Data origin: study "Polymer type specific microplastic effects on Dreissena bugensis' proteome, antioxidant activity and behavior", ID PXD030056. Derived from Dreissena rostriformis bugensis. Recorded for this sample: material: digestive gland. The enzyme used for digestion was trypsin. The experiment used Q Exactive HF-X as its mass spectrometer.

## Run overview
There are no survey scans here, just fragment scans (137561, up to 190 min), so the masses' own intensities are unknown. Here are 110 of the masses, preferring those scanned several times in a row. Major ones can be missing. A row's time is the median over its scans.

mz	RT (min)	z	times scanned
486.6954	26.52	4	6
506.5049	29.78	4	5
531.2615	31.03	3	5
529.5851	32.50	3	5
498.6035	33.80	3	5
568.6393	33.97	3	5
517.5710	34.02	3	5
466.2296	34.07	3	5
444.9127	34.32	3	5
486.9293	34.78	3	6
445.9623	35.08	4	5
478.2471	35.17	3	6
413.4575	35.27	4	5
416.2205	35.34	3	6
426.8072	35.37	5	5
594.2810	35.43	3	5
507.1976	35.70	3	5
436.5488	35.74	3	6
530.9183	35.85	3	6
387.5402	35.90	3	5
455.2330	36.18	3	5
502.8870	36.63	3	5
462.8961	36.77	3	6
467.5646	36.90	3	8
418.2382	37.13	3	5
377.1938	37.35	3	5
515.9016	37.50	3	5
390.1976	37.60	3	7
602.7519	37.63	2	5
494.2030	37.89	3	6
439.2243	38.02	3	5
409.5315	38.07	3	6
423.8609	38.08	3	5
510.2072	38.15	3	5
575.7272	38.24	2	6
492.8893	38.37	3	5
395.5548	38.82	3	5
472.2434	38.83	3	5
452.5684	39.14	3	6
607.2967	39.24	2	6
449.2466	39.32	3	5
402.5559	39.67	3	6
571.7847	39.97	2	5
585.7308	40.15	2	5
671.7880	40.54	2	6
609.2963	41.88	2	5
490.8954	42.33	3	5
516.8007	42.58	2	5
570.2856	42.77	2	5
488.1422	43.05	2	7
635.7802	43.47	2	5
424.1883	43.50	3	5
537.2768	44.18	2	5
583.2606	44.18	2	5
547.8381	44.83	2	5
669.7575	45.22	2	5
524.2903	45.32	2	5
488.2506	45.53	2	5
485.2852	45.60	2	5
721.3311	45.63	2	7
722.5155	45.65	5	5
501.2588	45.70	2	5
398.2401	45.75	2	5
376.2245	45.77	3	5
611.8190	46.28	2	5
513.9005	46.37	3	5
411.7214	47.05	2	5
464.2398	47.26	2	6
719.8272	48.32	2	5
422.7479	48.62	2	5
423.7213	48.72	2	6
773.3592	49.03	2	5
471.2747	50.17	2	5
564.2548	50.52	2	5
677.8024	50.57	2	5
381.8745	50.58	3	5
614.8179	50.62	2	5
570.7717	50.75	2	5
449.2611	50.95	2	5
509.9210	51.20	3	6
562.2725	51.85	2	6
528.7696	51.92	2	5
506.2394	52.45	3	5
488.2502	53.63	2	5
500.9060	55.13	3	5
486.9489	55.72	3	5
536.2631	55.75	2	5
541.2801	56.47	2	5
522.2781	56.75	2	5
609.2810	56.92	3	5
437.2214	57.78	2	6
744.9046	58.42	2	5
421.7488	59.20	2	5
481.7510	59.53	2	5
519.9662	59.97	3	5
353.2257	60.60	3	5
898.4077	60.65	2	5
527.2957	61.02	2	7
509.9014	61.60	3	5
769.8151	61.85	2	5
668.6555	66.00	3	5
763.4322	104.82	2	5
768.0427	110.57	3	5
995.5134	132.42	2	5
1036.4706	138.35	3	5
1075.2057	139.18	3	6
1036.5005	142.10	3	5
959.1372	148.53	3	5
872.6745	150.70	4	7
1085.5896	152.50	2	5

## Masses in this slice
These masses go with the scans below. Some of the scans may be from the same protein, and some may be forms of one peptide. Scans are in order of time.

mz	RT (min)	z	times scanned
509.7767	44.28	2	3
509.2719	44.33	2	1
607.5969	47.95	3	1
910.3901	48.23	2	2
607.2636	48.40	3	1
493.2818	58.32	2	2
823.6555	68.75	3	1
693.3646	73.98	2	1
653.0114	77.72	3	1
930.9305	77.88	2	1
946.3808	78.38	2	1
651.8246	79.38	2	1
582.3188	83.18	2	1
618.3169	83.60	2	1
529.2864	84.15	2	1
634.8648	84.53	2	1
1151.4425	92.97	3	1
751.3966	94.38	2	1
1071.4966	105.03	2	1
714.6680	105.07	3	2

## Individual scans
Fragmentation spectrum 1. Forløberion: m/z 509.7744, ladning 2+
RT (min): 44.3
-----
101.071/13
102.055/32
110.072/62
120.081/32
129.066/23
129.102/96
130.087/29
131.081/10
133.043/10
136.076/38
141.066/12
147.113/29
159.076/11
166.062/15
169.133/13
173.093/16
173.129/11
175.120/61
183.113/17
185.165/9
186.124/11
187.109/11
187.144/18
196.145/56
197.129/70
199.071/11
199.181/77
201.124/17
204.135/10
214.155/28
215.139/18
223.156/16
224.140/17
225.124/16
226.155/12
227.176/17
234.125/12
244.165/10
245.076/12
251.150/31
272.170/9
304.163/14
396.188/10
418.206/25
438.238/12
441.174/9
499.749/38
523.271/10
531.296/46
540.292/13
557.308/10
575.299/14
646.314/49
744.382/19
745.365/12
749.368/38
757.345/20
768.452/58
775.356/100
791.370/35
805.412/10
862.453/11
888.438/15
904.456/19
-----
Matched peaks: {"102.055": "imm E", "110.072": "imm H", "120.081": "imm F", "129.102": "y1-H2O", "130.087": "y1-NH3", "147.113": "y1", "186.124": "y2-H2O", "187.109": "y2-NH3", "199.181": "a2", "204.135": "y2", "227.176": "b2", "396.188": "y7++", "438.238": "y4", "441.174": "internal SEHS", "575.299": "y5", "791.370": "y7", "904.456": "y8"}
Proposed sequence: ILSEHSFGK picked at isotope +1 45%; IISEHSFGK picked at isotope +1 45%
Source protein: Lipoxygenase domain-containing protein (DPMN_016216, A0A9D4NE49, Dreissena polymorpha)

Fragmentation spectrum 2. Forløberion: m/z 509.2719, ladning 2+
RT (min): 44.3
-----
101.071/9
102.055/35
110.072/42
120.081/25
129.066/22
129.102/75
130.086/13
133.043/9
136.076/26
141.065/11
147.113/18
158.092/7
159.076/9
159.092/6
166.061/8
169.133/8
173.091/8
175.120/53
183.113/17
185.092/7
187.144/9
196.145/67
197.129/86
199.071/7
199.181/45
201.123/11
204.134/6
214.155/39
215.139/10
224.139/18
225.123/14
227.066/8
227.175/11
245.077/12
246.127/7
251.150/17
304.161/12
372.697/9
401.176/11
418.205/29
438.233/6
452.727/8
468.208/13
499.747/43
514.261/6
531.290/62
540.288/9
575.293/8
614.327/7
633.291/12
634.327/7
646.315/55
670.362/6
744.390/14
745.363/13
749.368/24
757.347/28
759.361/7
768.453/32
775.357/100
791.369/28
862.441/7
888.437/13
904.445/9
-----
Matched peaks: {"102.055": "imm E", "110.072": "imm H", "120.081": "imm F", "129.102": "y1-H2O", "130.086": "y1-NH3", "147.113": "y1", "199.181": "a2", "204.134": "y2", "227.175": "b2", "438.233": "y4", "452.727": "y8++", "575.293": "y5", "791.369": "y7", "904.445": "y8"}
Proposed sequence: ILSEHSFGK 40%; IISEHSFGK 40%
Source protein: Lipoxygenase domain-containing protein (DPMN_016216, A0A9D4NE49, Dreissena polymorpha)

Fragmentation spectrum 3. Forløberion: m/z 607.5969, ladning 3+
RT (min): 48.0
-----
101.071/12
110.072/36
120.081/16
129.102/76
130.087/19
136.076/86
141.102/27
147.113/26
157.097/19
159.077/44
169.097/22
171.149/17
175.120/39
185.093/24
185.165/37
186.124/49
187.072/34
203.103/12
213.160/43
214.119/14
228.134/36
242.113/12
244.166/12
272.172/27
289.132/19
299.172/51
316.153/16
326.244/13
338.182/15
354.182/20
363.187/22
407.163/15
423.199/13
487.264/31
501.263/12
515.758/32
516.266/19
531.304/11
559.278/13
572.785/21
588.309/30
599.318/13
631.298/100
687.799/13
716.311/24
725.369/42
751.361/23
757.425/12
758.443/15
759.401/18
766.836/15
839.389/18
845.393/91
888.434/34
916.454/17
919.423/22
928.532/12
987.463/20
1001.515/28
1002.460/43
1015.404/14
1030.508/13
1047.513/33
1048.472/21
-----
Matched peaks: {"101.071": "imm Q", "136.076": "imm Y", "159.077": "a2", "175.120": "y1", "187.072": "b2", "316.153": "y5++", "631.298": "y5", "687.799": "y10++", "716.311": "y11++", "759.401": "y6", "766.836": "y12++", "919.423": "y7", "1048.472": "y8"}
Proposed sequence: DATTGYYEC(cam)KPQC(cam)AR picked at isotope +1 99%
Source protein: Uncharacterized protein (DPMN_171461, A0A9D4IFL1, Dreissena polymorpha)

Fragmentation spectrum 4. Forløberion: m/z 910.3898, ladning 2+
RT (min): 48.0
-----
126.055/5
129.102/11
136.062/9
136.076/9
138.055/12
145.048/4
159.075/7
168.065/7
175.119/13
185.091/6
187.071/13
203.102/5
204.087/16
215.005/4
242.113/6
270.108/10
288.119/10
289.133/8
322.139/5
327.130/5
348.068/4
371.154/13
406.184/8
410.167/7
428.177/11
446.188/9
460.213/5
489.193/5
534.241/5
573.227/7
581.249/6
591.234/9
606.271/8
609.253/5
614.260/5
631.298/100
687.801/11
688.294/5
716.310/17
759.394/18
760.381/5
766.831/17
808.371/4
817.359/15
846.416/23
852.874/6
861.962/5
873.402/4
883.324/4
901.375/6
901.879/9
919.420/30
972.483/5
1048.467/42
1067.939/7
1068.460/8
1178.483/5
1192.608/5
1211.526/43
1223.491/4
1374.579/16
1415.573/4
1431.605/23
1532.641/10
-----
Matched peaks: {"136.076": "imm Y", "159.075": "a2", "175.119": "y1", "185.091": "internal TT-H2O", "187.071": "b2", "203.102": "internal TT", "270.108": "b3-H2O", "288.119": "b3", "289.133": "internal C(cam)K", "322.139": "internal TGY", "371.154": "b4-H2O", "406.184": "y3", "428.177": "b5-H2O", "446.188": "b5", "460.213": "y7++", "534.241": "y4", "591.234": "b6-H2O", "606.271": "y9++", "609.253": "b6", "614.260": "y5-NH3", "631.298": "y5", "687.801": "y10++", "716.310": "y11++", "759.394": "y6", "766.831": "y12++", "817.359": "y13++", "852.874": "y14++", "901.879": "p-NH3++", "919.420": "y7", "1048.467": "y8", "1211.526": "y9", "1374.579": "y10", "1431.605": "y11", "1532.641": "y12"}
Proposed sequence: DATTGYYEC(cam)KPQC(cam)AR 99%
Source protein: Uncharacterized protein (DPMN_171461, A0A9D4IFL1, Dreissena polymorpha)

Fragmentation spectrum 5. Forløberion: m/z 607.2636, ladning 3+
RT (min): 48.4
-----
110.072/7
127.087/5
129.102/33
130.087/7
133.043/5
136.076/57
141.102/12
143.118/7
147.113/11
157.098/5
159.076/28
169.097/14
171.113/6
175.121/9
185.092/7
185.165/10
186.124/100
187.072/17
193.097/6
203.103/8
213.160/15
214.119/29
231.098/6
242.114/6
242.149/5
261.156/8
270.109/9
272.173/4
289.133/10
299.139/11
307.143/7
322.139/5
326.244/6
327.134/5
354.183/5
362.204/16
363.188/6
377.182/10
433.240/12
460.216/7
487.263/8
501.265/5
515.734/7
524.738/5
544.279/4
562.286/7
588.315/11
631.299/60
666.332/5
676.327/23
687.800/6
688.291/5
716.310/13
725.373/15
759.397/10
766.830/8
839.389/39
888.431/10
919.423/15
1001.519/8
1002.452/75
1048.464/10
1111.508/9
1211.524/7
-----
The same neutral mass as scan 4, in a different charge state and at about the same time. Shared peaks include scan 4's y6, y7, y7++, y8, y9, y10++, y11++ and y12++.
Matched peaks: {"133.043": "imm C(cam)", "136.076": "imm Y", "159.076": "a2", "175.121": "y1", "187.072": "b2", "270.109": "b3-H2O", "322.139": "internal TGY", "460.216": "y7++", "515.734": "y8-H2O++", "524.738": "y8++", "631.299": "y5", "687.800": "y10++", "716.310": "y11++", "759.397": "y6", "766.830": "y12++", "919.423": "y7", "1048.464": "y8", "1211.524": "y9"}
Proposed sequence: DATTGYYEC(cam)KPQC(cam)AR 99%
Source protein: Uncharacterized protein (DPMN_171461, A0A9D4IFL1, Dreissena polymorpha)

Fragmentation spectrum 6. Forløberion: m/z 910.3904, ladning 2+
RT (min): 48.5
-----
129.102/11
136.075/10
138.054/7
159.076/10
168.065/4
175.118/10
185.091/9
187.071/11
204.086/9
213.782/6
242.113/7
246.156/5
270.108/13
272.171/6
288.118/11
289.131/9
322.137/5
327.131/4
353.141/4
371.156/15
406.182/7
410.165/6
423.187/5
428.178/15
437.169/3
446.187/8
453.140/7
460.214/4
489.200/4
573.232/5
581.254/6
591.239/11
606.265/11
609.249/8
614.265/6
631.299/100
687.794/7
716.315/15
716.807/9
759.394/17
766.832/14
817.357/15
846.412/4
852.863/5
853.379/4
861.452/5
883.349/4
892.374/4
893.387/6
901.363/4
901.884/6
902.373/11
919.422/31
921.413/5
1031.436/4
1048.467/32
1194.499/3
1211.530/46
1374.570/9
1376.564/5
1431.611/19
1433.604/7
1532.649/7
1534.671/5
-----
The same precursor as scan 4 and at about the same time. Shared peaks include scan 4's y10, y10++, y11, y11++, y12, y12++, y13++ and y14++.
Matched peaks: {"136.075": "imm Y", "159.076": "a2", "175.118": "y1", "187.071": "b2", "246.156": "y2", "270.108": "b3-H2O", "288.118": "b3", "289.131": "internal C(cam)K", "322.137": "internal TGY", "327.131": "internal YY", "371.156": "b4-H2O", "406.182": "y3", "423.187": "internal TTGY", "428.178": "b5-H2O", "446.187": "b5", "453.140": "internal YEC(cam)", "460.214": "y7++", "581.254": "a6", "591.239": "b6-H2O", "606.265": "y9++", "609.249": "b6", "614.265": "y5-NH3", "631.299": "y5", "687.794": "y10++", "716.315": "y11++", "759.394": "y6", "766.832": "y12++", "817.357": "y13++", "852.863": "y14++", "883.349": "b8-H2O", "901.363": "b8", "901.884": "p-NH3++", "919.422": "y7", "1031.436": "y8-NH3", "1048.467": "y8", "1194.499": "y9-NH3", "1211.530": "y9", "1374.570": "y10", "1431.611": "y11", "1532.649": "y12"}
Proposed sequence: DATTGYYEC(cam)KPQC(cam)AR 99%
Source protein: Uncharacterized protein (DPMN_171461, A0A9D4IFL1, Dreissena polymorpha)

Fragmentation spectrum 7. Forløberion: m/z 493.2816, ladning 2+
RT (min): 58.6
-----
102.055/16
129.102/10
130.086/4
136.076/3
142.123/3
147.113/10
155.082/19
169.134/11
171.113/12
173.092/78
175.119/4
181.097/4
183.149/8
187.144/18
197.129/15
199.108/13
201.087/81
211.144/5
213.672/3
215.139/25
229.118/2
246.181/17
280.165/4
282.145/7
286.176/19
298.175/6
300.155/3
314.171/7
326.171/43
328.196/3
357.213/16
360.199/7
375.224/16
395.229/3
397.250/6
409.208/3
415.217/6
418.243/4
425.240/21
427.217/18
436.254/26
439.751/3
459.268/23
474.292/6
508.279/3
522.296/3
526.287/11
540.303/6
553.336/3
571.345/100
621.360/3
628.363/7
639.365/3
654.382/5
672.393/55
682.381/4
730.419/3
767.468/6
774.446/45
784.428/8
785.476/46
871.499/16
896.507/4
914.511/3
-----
Matched peaks: {"102.055": "imm E", "129.102": "y1-H2O", "130.086": "y1-NH3", "147.113": "y1", "173.092": "a2", "201.087": "b2", "286.176": "a3", "314.171": "b3", "326.171": "internal LPD", "395.229": "b4-H2O", "425.240": "internal VLPD", "427.217": "internal LPDT", "654.382": "y6-H2O", "672.393": "y6", "767.468": "y7-H2O", "785.476": "y7", "896.507": "y8-H2O", "914.511": "y8"}
Proposed sequence: AEIVLPDTK 60%
Source protein: Uncharacterized protein (DPMN_095005, A0A9D4R420, Dreissena polymorpha), if the peptide is right

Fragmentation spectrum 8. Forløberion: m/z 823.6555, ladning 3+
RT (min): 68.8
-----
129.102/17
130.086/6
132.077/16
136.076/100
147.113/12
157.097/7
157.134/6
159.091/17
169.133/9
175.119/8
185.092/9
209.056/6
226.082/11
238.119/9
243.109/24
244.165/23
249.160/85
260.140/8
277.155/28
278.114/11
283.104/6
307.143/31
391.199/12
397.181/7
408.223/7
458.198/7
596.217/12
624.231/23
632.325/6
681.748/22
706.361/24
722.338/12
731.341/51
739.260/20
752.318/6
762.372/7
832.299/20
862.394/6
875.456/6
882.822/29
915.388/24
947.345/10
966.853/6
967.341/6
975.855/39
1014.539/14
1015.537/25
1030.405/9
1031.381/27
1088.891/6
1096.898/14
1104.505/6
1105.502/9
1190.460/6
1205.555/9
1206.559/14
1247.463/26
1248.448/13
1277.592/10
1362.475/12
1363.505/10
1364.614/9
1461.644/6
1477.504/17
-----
Matched peaks: {"129.102": "y1-H2O", "130.086": "y1-NH3", "136.076": "imm Y", "147.113": "y1", "159.091": "imm W", "243.109": "internal NQ", "249.160": "a2", "277.155": "b2", "278.114": "internal YN", "307.143": "y2", "391.199": "b3", "458.198": "y6++", "596.217": "y4", "624.231": "y9++", "681.748": "y10++", "739.260": "y11++", "752.318": "y5", "832.299": "y12++", "882.822": "y13++", "915.388": "y6", "947.345": "y14++", "966.853": "y15-H2O++", "967.341": "y15-NH3++", "975.855": "y15++", "1030.405": "y7", "1031.381": "y16-NH3++", "1096.898": "y17++", "1247.463": "y9", "1362.475": "y10", "1477.504": "y11"}
Proposed sequence: LYNQGETWDDGC(cam)DYRC(cam)EC(cam)K 99%
Source protein: Uncharacterized protein (DPMN_171461, A0A9D4IFL1, Dreissena polymorpha)

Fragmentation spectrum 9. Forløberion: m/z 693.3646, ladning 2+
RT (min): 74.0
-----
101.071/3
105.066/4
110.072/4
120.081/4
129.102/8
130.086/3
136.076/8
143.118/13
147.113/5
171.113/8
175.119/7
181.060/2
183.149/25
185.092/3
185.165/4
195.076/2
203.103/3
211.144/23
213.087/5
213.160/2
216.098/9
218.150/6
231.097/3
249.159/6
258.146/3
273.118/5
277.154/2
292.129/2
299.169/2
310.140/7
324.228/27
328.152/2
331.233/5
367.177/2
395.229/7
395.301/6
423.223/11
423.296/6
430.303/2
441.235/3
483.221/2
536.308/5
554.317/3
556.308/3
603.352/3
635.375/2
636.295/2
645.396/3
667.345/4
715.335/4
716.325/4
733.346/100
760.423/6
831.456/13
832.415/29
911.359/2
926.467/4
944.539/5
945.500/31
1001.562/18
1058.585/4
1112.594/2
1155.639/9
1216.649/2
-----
Matched peaks: {"129.102": "y1-H2O", "130.086": "y1-NH3", "147.113": "y1", "218.150": "y2", "423.223": "b4-H2O", "441.235": "b4", "536.308": "b5-H2O", "554.317": "b5", "832.415": "y8", "945.500": "y9"}
Proposed sequence: TLPELSPDISDAK 55%
Source protein: Uncharacterized protein (DPMN_165017, A0A9D4EZT5, Dreissena polymorpha), if the peptide is right

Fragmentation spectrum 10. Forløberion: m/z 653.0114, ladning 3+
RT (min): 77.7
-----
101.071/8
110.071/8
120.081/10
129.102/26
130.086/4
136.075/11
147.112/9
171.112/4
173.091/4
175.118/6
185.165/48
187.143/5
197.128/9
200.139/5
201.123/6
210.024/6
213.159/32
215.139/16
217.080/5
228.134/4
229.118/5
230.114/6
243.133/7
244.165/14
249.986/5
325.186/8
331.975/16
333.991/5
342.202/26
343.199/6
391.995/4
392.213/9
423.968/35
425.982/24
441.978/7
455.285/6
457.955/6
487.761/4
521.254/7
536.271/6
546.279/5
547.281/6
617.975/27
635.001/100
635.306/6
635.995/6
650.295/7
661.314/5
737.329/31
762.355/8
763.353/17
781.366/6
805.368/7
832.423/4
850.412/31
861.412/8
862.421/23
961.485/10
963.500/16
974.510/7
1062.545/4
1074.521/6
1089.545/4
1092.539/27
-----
Matched peaks: none
Proposed sequence: none found

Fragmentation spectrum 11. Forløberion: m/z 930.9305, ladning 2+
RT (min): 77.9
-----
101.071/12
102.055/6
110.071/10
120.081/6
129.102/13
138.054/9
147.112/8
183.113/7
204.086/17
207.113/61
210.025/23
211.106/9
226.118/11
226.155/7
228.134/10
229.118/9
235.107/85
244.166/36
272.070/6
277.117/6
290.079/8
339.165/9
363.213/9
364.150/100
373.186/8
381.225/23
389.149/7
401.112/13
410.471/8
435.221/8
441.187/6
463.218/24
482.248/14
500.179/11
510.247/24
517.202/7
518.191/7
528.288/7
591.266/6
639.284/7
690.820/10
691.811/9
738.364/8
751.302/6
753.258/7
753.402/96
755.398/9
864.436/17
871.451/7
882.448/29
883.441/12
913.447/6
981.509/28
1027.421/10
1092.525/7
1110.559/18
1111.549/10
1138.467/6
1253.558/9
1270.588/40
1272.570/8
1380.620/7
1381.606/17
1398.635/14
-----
Matched peaks: none
Proposed sequence: unknown

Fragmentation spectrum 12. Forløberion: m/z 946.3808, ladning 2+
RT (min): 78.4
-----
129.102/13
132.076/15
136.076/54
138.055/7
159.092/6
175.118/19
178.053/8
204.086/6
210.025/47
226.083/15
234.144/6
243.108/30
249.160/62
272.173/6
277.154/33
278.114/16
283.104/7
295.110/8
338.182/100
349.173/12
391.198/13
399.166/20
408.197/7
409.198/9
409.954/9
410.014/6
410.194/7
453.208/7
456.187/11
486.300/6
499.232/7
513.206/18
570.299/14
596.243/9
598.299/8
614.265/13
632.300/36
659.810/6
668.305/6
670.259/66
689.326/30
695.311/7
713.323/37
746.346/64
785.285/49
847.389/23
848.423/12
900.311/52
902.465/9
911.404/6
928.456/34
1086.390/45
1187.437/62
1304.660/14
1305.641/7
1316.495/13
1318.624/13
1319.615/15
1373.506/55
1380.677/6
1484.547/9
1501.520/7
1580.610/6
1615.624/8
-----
Compared with scan 8, the neutral mass is about 577.20 Da lighter. The peaks in common include that scan's b2 and b3. Moved by the same mass: that scan's y5 to 175.118 (y1 here), y6 to 338.182 (y2 here), y7 to 453.208 (y3 here), y9 to 670.259 (y5 here), y10 to 785.285 (y6 here).
Matched peaks: {"136.076": "imm Y", "159.092": "imm W", "175.118": "y1", "243.108": "internal NQ", "249.160": "a2", "277.154": "b2", "278.114": "internal YN", "338.182": "y2", "391.198": "b3", "453.208": "y3", "670.259": "y5", "785.285": "y6", "900.311": "y7", "1086.390": "y8", "1187.437": "y9", "1316.495": "y10", "1373.506": "y11", "1484.547": "y12-NH3", "1615.624": "y13"}
Proposed sequence: LYNQGETWDDGC(cam)DYR 99%
Source protein: Uncharacterized protein (DPMN_171461, A0A9D4IFL1, Dreissena polymorpha)

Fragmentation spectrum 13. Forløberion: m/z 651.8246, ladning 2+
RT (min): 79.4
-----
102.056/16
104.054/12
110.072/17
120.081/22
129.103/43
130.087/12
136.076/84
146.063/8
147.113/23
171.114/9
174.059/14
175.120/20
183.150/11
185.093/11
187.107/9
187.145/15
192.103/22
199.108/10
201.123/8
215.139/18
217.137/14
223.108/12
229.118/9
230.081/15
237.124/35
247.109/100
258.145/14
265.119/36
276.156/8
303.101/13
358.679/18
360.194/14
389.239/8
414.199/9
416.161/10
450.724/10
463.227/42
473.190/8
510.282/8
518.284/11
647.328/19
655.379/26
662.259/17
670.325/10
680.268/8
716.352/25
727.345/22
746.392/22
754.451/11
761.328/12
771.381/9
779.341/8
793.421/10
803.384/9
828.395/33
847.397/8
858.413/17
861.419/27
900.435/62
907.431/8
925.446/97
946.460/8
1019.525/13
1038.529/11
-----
Matched peaks: {"129.103": "y1-H2O", "130.087": "y1-NH3", "136.076": "imm Y", "147.113": "y1", "237.124": "a2", "247.109": "b2-H2O", "265.119": "b2", "360.194": "b3-H2O", "416.161": "internal PSGC(pam)", "463.227": "y8++", "680.268": "internal PSGC(pam)YT", "828.395": "y7", "907.431": "y8-H2O", "925.446": "y8", "1038.529": "y9"}
Proposed sequence: YTLPSGC(pam)YTVK 50%
Source protein: Uncharacterized protein (DPMN_171461, A0A9D4IFL1, Dreissena polymorpha), if the peptide is right

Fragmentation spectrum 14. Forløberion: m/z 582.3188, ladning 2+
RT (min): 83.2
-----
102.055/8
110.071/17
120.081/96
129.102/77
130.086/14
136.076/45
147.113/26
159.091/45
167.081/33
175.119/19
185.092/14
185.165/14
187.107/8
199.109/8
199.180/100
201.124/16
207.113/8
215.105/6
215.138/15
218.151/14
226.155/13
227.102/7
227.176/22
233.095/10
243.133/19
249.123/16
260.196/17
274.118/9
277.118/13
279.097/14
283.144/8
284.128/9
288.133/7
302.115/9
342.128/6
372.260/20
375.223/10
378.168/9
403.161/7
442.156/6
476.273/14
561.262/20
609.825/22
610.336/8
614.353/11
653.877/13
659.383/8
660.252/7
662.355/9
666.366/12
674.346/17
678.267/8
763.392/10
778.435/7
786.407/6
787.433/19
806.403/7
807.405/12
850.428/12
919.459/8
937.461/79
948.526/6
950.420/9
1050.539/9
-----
Matched peaks: {"129.102": "y1-H2O", "130.086": "y1-NH3", "147.113": "y1", "159.091": "imm W", "199.180": "a2", "227.176": "b2", "260.196": "y2", "375.223": "y3", "403.161": "internal WTD", "476.273": "y4", "662.355": "y5", "763.392": "y6", "850.428": "y7", "919.459": "y8-H2O", "937.461": "y8", "1050.539": "y9"}
Proposed sequence: IISSTWTDIK 99%
Source protein: Uncharacterized protein (DPMN_171461, A0A9D4IFL1, Dreissena polymorpha)

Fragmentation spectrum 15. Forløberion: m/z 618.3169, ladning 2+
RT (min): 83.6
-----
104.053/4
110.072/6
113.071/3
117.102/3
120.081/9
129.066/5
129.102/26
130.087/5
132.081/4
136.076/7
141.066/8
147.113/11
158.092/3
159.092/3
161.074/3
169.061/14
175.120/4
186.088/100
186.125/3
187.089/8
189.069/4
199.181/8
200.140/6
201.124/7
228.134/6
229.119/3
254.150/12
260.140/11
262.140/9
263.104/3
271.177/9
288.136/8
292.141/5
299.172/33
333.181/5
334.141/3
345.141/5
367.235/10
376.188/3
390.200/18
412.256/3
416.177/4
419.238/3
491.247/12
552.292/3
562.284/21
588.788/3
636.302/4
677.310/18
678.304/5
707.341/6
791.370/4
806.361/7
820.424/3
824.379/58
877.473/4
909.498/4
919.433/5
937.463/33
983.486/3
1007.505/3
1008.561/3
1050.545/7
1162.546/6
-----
Matched peaks: {"120.081": "imm F", "129.066": "internal GA", "129.102": "y1-H2O", "130.087": "y1-NH3", "147.113": "y1", "158.092": "a2", "169.061": "b2-NH3", "186.088": "b2", "187.089": "b2 13C", "262.140": "y2", "263.104": "internal FD", "271.177": "a3", "299.172": "b3", "333.181": "y3", "334.141": "internal FDA", "345.141": "internal DATG", "376.188": "internal IFD", "390.200": "y4", "412.256": "b4", "491.247": "y5", "562.284": "y6", "677.310": "y7", "806.361": "y8-H2O", "824.379": "y8", "937.463": "y9", "1050.545": "y10"}
Proposed sequence: ANIIFDATGADK 99%
Source protein: Uncharacterized protein (DPMN_171461, A0A9D4IFL1, Dreissena polymorpha)
Likely interfering peptide: VQDEAEKAYIAAMDTAK (3+), giving b2 228.134, y6 636.302, y7 707.341, y8 820.424, y9 983.486

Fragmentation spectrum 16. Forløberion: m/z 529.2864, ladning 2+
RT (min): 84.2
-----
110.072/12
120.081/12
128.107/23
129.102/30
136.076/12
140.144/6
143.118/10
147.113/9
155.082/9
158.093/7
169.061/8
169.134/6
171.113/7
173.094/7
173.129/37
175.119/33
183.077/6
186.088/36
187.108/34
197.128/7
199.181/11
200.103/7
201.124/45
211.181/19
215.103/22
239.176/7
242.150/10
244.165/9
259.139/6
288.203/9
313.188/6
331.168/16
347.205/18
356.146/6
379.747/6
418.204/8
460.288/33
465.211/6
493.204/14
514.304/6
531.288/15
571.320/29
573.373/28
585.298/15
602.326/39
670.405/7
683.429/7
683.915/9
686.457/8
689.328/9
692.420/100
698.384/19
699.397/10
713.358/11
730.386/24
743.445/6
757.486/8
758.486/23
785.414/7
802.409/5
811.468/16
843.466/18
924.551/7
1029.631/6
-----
Matched peaks: {"158.093": "y1-NH3", "175.119": "y1", "187.108": "a2", "215.103": "b2", "313.188": "internal LQA", "418.204": "y3", "531.288": "y4", "585.298": "y5-NH3", "602.326": "y5", "713.358": "y6-NH3", "730.386": "y6", "843.466": "y7"}
Proposed sequence: DVLQAIQDR 99%
Source protein: a variant or close relative of Lipoxygenase domain-containing protein (DPMN_016216, A0A9D4NE49, Dreissena polymorpha)
Likely interfering peptide: VTPTRTEIIILATR (3+), giving b2 201.124, y3 347.205, y4 460.288, y5 573.373, y6 686.457, b7 785.414, y9 1029.631

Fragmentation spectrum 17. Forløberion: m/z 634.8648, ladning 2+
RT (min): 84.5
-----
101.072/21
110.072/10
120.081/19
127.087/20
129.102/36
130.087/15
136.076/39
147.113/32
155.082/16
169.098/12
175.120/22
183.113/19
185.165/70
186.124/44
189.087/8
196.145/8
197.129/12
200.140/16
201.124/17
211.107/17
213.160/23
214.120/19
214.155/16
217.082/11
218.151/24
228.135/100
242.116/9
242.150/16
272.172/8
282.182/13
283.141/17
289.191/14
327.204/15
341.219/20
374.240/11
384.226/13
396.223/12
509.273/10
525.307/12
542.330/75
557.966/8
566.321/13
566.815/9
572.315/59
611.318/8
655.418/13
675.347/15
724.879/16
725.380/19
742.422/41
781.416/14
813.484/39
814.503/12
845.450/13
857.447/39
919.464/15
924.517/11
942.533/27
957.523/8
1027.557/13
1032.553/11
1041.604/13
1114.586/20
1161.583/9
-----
Matched peaks: {"129.102": "y1-H2O", "130.087": "y1-NH3", "147.113": "y1", "200.140": "a2", "211.107": "b2-NH3", "228.135": "b2", "282.182": "internal LPA", "283.141": "internal PAN", "327.204": "b3", "374.240": "y3", "396.223": "internal LPAN", "525.307": "y5-NH3", "542.330": "y5", "655.418": "y6", "813.484": "y8", "924.517": "y9-H2O", "942.533": "y9", "1041.604": "y10"}
Proposed sequence: LNVEGTLPANLK 99%
Source protein: Lipoxygenase domain-containing protein (DPMN_016216, A0A9D4NE49, Dreissena polymorpha)

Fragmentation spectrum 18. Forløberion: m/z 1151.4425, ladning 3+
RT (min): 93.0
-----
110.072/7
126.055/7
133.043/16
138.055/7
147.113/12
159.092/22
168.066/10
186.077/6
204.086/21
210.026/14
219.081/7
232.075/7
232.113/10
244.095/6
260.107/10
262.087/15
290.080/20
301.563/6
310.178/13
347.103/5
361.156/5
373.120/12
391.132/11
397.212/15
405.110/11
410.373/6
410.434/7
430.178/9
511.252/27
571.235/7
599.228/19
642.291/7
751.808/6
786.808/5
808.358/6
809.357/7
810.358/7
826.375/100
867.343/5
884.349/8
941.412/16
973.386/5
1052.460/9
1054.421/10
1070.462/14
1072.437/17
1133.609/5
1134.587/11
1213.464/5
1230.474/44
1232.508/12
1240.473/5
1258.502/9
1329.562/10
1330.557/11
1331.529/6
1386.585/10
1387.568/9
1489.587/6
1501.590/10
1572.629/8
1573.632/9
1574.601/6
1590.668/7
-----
Matched peaks: {"110.072": "imm H", "133.043": "imm C(cam)", "147.113": "y1", "159.092": "imm W", "219.081": "a2", "232.113": "internal C(cam)V-CO", "244.095": "internal QD", "260.107": "internal C(cam)V", "262.087": "internal TC(cam)", "290.080": "internal C(cam)E", "310.178": "y2", "347.103": "internal GC(cam)E", "361.156": "internal MTQ", "373.120": "internal C(cam)ET-H2O", "391.132": "internal C(cam)ET", "397.212": "y3", "405.110": "internal C(cam)ED", "430.178": "internal WQD", "511.252": "y4", "642.291": "y5", "786.808": "b14++", "808.358": "y7-H2O", "809.357": "y7-NH3", "810.358": "y7-NH3 13C", "826.375": "y7", "941.412": "y8", "1052.460": "y9-H2O", "1070.462": "y9", "1213.464": "y10-NH3", "1230.474": "y10", "1329.562": "y11", "1330.557": "y11 13C", "1489.587": "y12", "1572.629": "b14", "1573.632": "y13-NH3"}
Proposed sequence: DMTQHPMGSTWQDGC(cam)ETC(cam)VC(cam)EDPSMNSYK picked at isotope +1 90%
Source protein: Uncharacterized protein (DPMN_171461, A0A9D4IFL1, Dreissena polymorpha)

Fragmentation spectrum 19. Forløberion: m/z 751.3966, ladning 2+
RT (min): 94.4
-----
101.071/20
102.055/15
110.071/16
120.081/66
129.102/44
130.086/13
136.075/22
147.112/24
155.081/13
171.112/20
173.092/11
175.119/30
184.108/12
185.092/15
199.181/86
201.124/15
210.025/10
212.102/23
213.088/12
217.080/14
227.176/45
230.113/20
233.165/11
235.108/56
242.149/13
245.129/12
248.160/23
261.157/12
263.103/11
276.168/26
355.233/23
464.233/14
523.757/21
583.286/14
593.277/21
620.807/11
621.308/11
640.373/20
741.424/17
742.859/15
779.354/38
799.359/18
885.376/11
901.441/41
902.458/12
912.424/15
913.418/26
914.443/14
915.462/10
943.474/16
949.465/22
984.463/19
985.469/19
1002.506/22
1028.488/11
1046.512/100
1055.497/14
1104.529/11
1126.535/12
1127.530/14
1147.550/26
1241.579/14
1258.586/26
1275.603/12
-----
Matched peaks: {"101.071": "imm Q", "102.055": "imm E", "129.102": "y1-H2O", "130.086": "y1-NH3", "147.112": "y1", "199.181": "a2", "227.176": "b2", "248.160": "y2", "355.233": "b3", "464.233": "y4", "523.757": "y9++", "583.286": "internal PGLWE", "593.277": "y5", "779.354": "y6", "949.465": "y8", "1046.512": "y9", "1147.550": "y10", "1258.586": "y11-NH3", "1275.603": "y11"}
Proposed sequence: IIQTPGLWETDTK 99%
Source protein: small monomeric GTPase (DPMN_058862, A0A9D4C2Z9, Dreissena polymorpha)

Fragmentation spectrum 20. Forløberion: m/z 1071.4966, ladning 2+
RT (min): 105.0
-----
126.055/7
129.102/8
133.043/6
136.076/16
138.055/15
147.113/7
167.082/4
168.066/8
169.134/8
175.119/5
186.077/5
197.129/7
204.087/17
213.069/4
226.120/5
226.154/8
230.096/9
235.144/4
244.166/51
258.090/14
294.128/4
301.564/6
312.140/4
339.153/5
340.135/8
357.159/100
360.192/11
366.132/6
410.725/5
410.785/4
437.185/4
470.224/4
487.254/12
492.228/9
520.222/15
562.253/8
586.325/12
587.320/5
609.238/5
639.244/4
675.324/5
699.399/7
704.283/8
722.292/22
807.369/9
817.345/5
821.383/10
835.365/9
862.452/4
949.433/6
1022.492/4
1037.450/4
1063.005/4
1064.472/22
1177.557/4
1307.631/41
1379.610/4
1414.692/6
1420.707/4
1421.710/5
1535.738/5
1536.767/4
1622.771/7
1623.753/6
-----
Matched peaks: {"129.102": "y1-H2O", "133.043": "a1", "136.076": "imm Y", "147.113": "y1", "169.134": "internal PV-CO", "197.129": "internal PV", "226.154": "y2-H2O", "230.096": "a2", "244.166": "y2", "258.090": "b2", "339.153": "b3-H2O", "357.159": "b3", "360.192": "internal PVY", "437.185": "internal C(cam)YL", "470.224": "y4-NH3", "487.254": "y4", "492.228": "a4", "520.222": "b4", "562.253": "internal PVYSD", "586.325": "y5", "699.399": "y6", "807.369": "a7", "817.345": "b7-H2O", "835.365": "b7", "1022.492": "y8", "1307.631": "y11", "1420.707": "y12", "1421.710": "y12 13C", "1535.738": "y13", "1622.771": "y14"}
Proposed sequence: C(cam)PVYSDIPTSC(cam)YLVQDPK 99%
Source protein: Uncharacterized protein (DPMN_171461, A0A9D4IFL1, Dreissena polymorpha)

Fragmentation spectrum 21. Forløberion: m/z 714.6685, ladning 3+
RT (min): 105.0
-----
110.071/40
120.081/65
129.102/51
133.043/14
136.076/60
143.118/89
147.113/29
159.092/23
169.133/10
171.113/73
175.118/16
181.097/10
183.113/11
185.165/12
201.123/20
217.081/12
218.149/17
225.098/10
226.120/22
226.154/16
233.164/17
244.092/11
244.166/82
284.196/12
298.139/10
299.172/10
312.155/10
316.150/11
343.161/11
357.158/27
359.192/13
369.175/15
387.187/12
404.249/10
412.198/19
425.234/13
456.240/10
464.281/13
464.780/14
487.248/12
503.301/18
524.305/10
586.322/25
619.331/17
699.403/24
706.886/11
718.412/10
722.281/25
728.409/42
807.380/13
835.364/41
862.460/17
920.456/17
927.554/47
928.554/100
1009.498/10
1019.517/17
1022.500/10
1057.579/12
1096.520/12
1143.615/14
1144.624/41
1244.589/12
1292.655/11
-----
Same neutral mass as scan 20, at another charge and at about the same time. Shared peaks include that scan's b3, b7, y1, y2, y4, y5, y6 and y8.
Matched peaks: {"129.102": "y1-H2O", "133.043": "a1", "136.076": "imm Y", "147.113": "y1", "226.154": "y2-H2O", "244.166": "y2", "298.139": "internal SDI-H2O", "316.150": "internal SDI", "343.161": "internal VQD", "357.158": "b3", "359.192": "y3", "487.248": "y4", "586.322": "y5", "699.403": "y6", "722.281": "b6", "835.364": "b7", "862.460": "y7", "1022.500": "y8"}
Proposed sequence: C(cam)PVYSDIPTSC(cam)YLVQDPK 99%
Source protein: Uncharacterized protein (DPMN_171461, A0A9D4IFL1, Dreissena polymorpha)

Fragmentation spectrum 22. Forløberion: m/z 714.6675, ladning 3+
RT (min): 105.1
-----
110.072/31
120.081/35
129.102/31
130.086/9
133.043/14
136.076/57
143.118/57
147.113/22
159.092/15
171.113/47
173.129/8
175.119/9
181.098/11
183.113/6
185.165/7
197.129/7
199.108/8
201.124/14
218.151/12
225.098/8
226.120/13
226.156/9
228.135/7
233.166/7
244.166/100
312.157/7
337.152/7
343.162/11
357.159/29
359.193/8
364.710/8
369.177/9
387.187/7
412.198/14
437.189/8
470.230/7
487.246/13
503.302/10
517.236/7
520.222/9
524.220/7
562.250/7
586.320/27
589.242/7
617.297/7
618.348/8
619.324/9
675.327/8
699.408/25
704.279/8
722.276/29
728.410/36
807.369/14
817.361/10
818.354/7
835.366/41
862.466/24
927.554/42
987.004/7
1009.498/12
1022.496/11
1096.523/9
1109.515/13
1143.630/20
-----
The same neutral mass as scan 20, at another charge and at about the same time. Recurring here: that scan's b4, b7, y1, y2, y4, y5, y6 and y8.
Matched peaks: {"129.102": "y1-H2O", "130.086": "y1-NH3", "133.043": "a1", "136.076": "imm Y", "147.113": "y1", "171.113": "internal PT-CO", "181.098": "internal PT-H2O", "197.129": "internal PV", "199.108": "internal PT", "226.156": "y2-H2O", "228.135": "internal VQ", "244.166": "y2", "343.162": "internal VQD", "357.159": "b3", "359.193": "y3", "437.189": "internal C(cam)YL", "470.230": "y4-NH3", "487.246": "y4", "520.222": "b4", "524.220": "internal SC(cam)YL", "562.250": "internal PVYSD", "586.320": "y5", "589.242": "b5-H2O", "699.408": "y6", "722.276": "b6", "807.369": "a7", "817.361": "b7-H2O", "835.366": "b7", "862.466": "y7", "1022.496": "y8"}
Proposed sequence: C(cam)PVYSDIPTSC(cam)YLVQDPK 99%
Source protein: Uncharacterized protein (DPMN_171461, A0A9D4IFL1, Dreissena polymorpha)

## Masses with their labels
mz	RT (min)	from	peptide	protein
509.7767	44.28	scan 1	ILSEHSFGK picked at isotope +1 (I or L uncertain)	Lipoxygenase domain-containing protein (A0A9D4NE49)
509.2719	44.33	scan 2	ILSEHSFGK (I or L uncertain)	Lipoxygenase domain-containing protein (A0A9D4NE49)
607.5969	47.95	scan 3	DATTGYYEC(cam)KPQC(cam)AR picked at isotope +1	Uncharacterized protein (A0A9D4IFL1)
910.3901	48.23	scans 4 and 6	DATTGYYEC(cam)KPQC(cam)AR	Uncharacterized protein (A0A9D4IFL1)
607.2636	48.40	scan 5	DATTGYYEC(cam)KPQC(cam)AR	Uncharacterized protein (A0A9D4IFL1)
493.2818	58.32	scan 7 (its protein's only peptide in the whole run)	AEIVLPDTK (uncertain)	Uncharacterized protein (A0A9D4R420), if the peptide is right (rests on one peptide)
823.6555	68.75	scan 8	LYNQGETWDDGC(cam)DYRC(cam)EC(cam)K	Uncharacterized protein (A0A9D4IFL1)
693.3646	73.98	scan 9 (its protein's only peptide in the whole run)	TLPELSPDISDAK (uncertain)	Uncharacterized protein (A0A9D4EZT5), if the peptide is right (rests on one peptide)
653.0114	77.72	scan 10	unknown	-
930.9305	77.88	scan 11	unknown	-
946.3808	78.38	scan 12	LYNQGETWDDGC(cam)DYR	Uncharacterized protein (A0A9D4IFL1)
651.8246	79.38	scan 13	YTLPSGC(pam)YTVK (only a guess)	Uncharacterized protein (A0A9D4IFL1), if the peptide is right
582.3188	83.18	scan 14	IISSTWTDIK	Uncharacterized protein (A0A9D4IFL1)
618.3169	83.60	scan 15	ANIIFDATGADK	Uncharacterized protein (A0A9D4IFL1)
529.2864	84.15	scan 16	DVLQAIQDR	a variant or close relative of Lipoxygenase domain-containing protein (A0A9D4NE49)
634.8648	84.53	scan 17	LNVEGTLPANLK	Lipoxygenase domain-containing protein (A0A9D4NE49)
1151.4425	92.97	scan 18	DMTQHPMGSTWQDGC(cam)ETC(cam)VC(cam)EDPSMNSYK picked at isotope +1	Uncharacterized protein (A0A9D4IFL1)
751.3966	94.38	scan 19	IIQTPGLWETDTK	small monomeric GTPase (A0A9D4C2Z9)
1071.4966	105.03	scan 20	C(cam)PVYSDIPTSC(cam)YLVQDPK	Uncharacterized protein (A0A9D4IFL1)
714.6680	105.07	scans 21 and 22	C(cam)PVYSDIPTSC(cam)YLVQDPK	Uncharacterized protein (A0A9D4IFL1)

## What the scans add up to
- Scans 1, 2, 16 and 17: 3 peptides of Lipoxygenase domain-containing protein (DPMN_016216, A0A9D4NE49, Dreissena polymorpha) or of its close relatives.
- Scans 3, 4, 5, 6, 8, 12, 14, 15, 18, 20, 21 and 22: 7 peptides of Uncharacterized protein (DPMN_171461, A0A9D4IFL1, Dreissena polymorpha). These scans cover residues 3494-3522, 3527-3544, 3747-3780, 4162-4173 and 4182-4191 of its 4442 residues. Scan 13 may belong here too.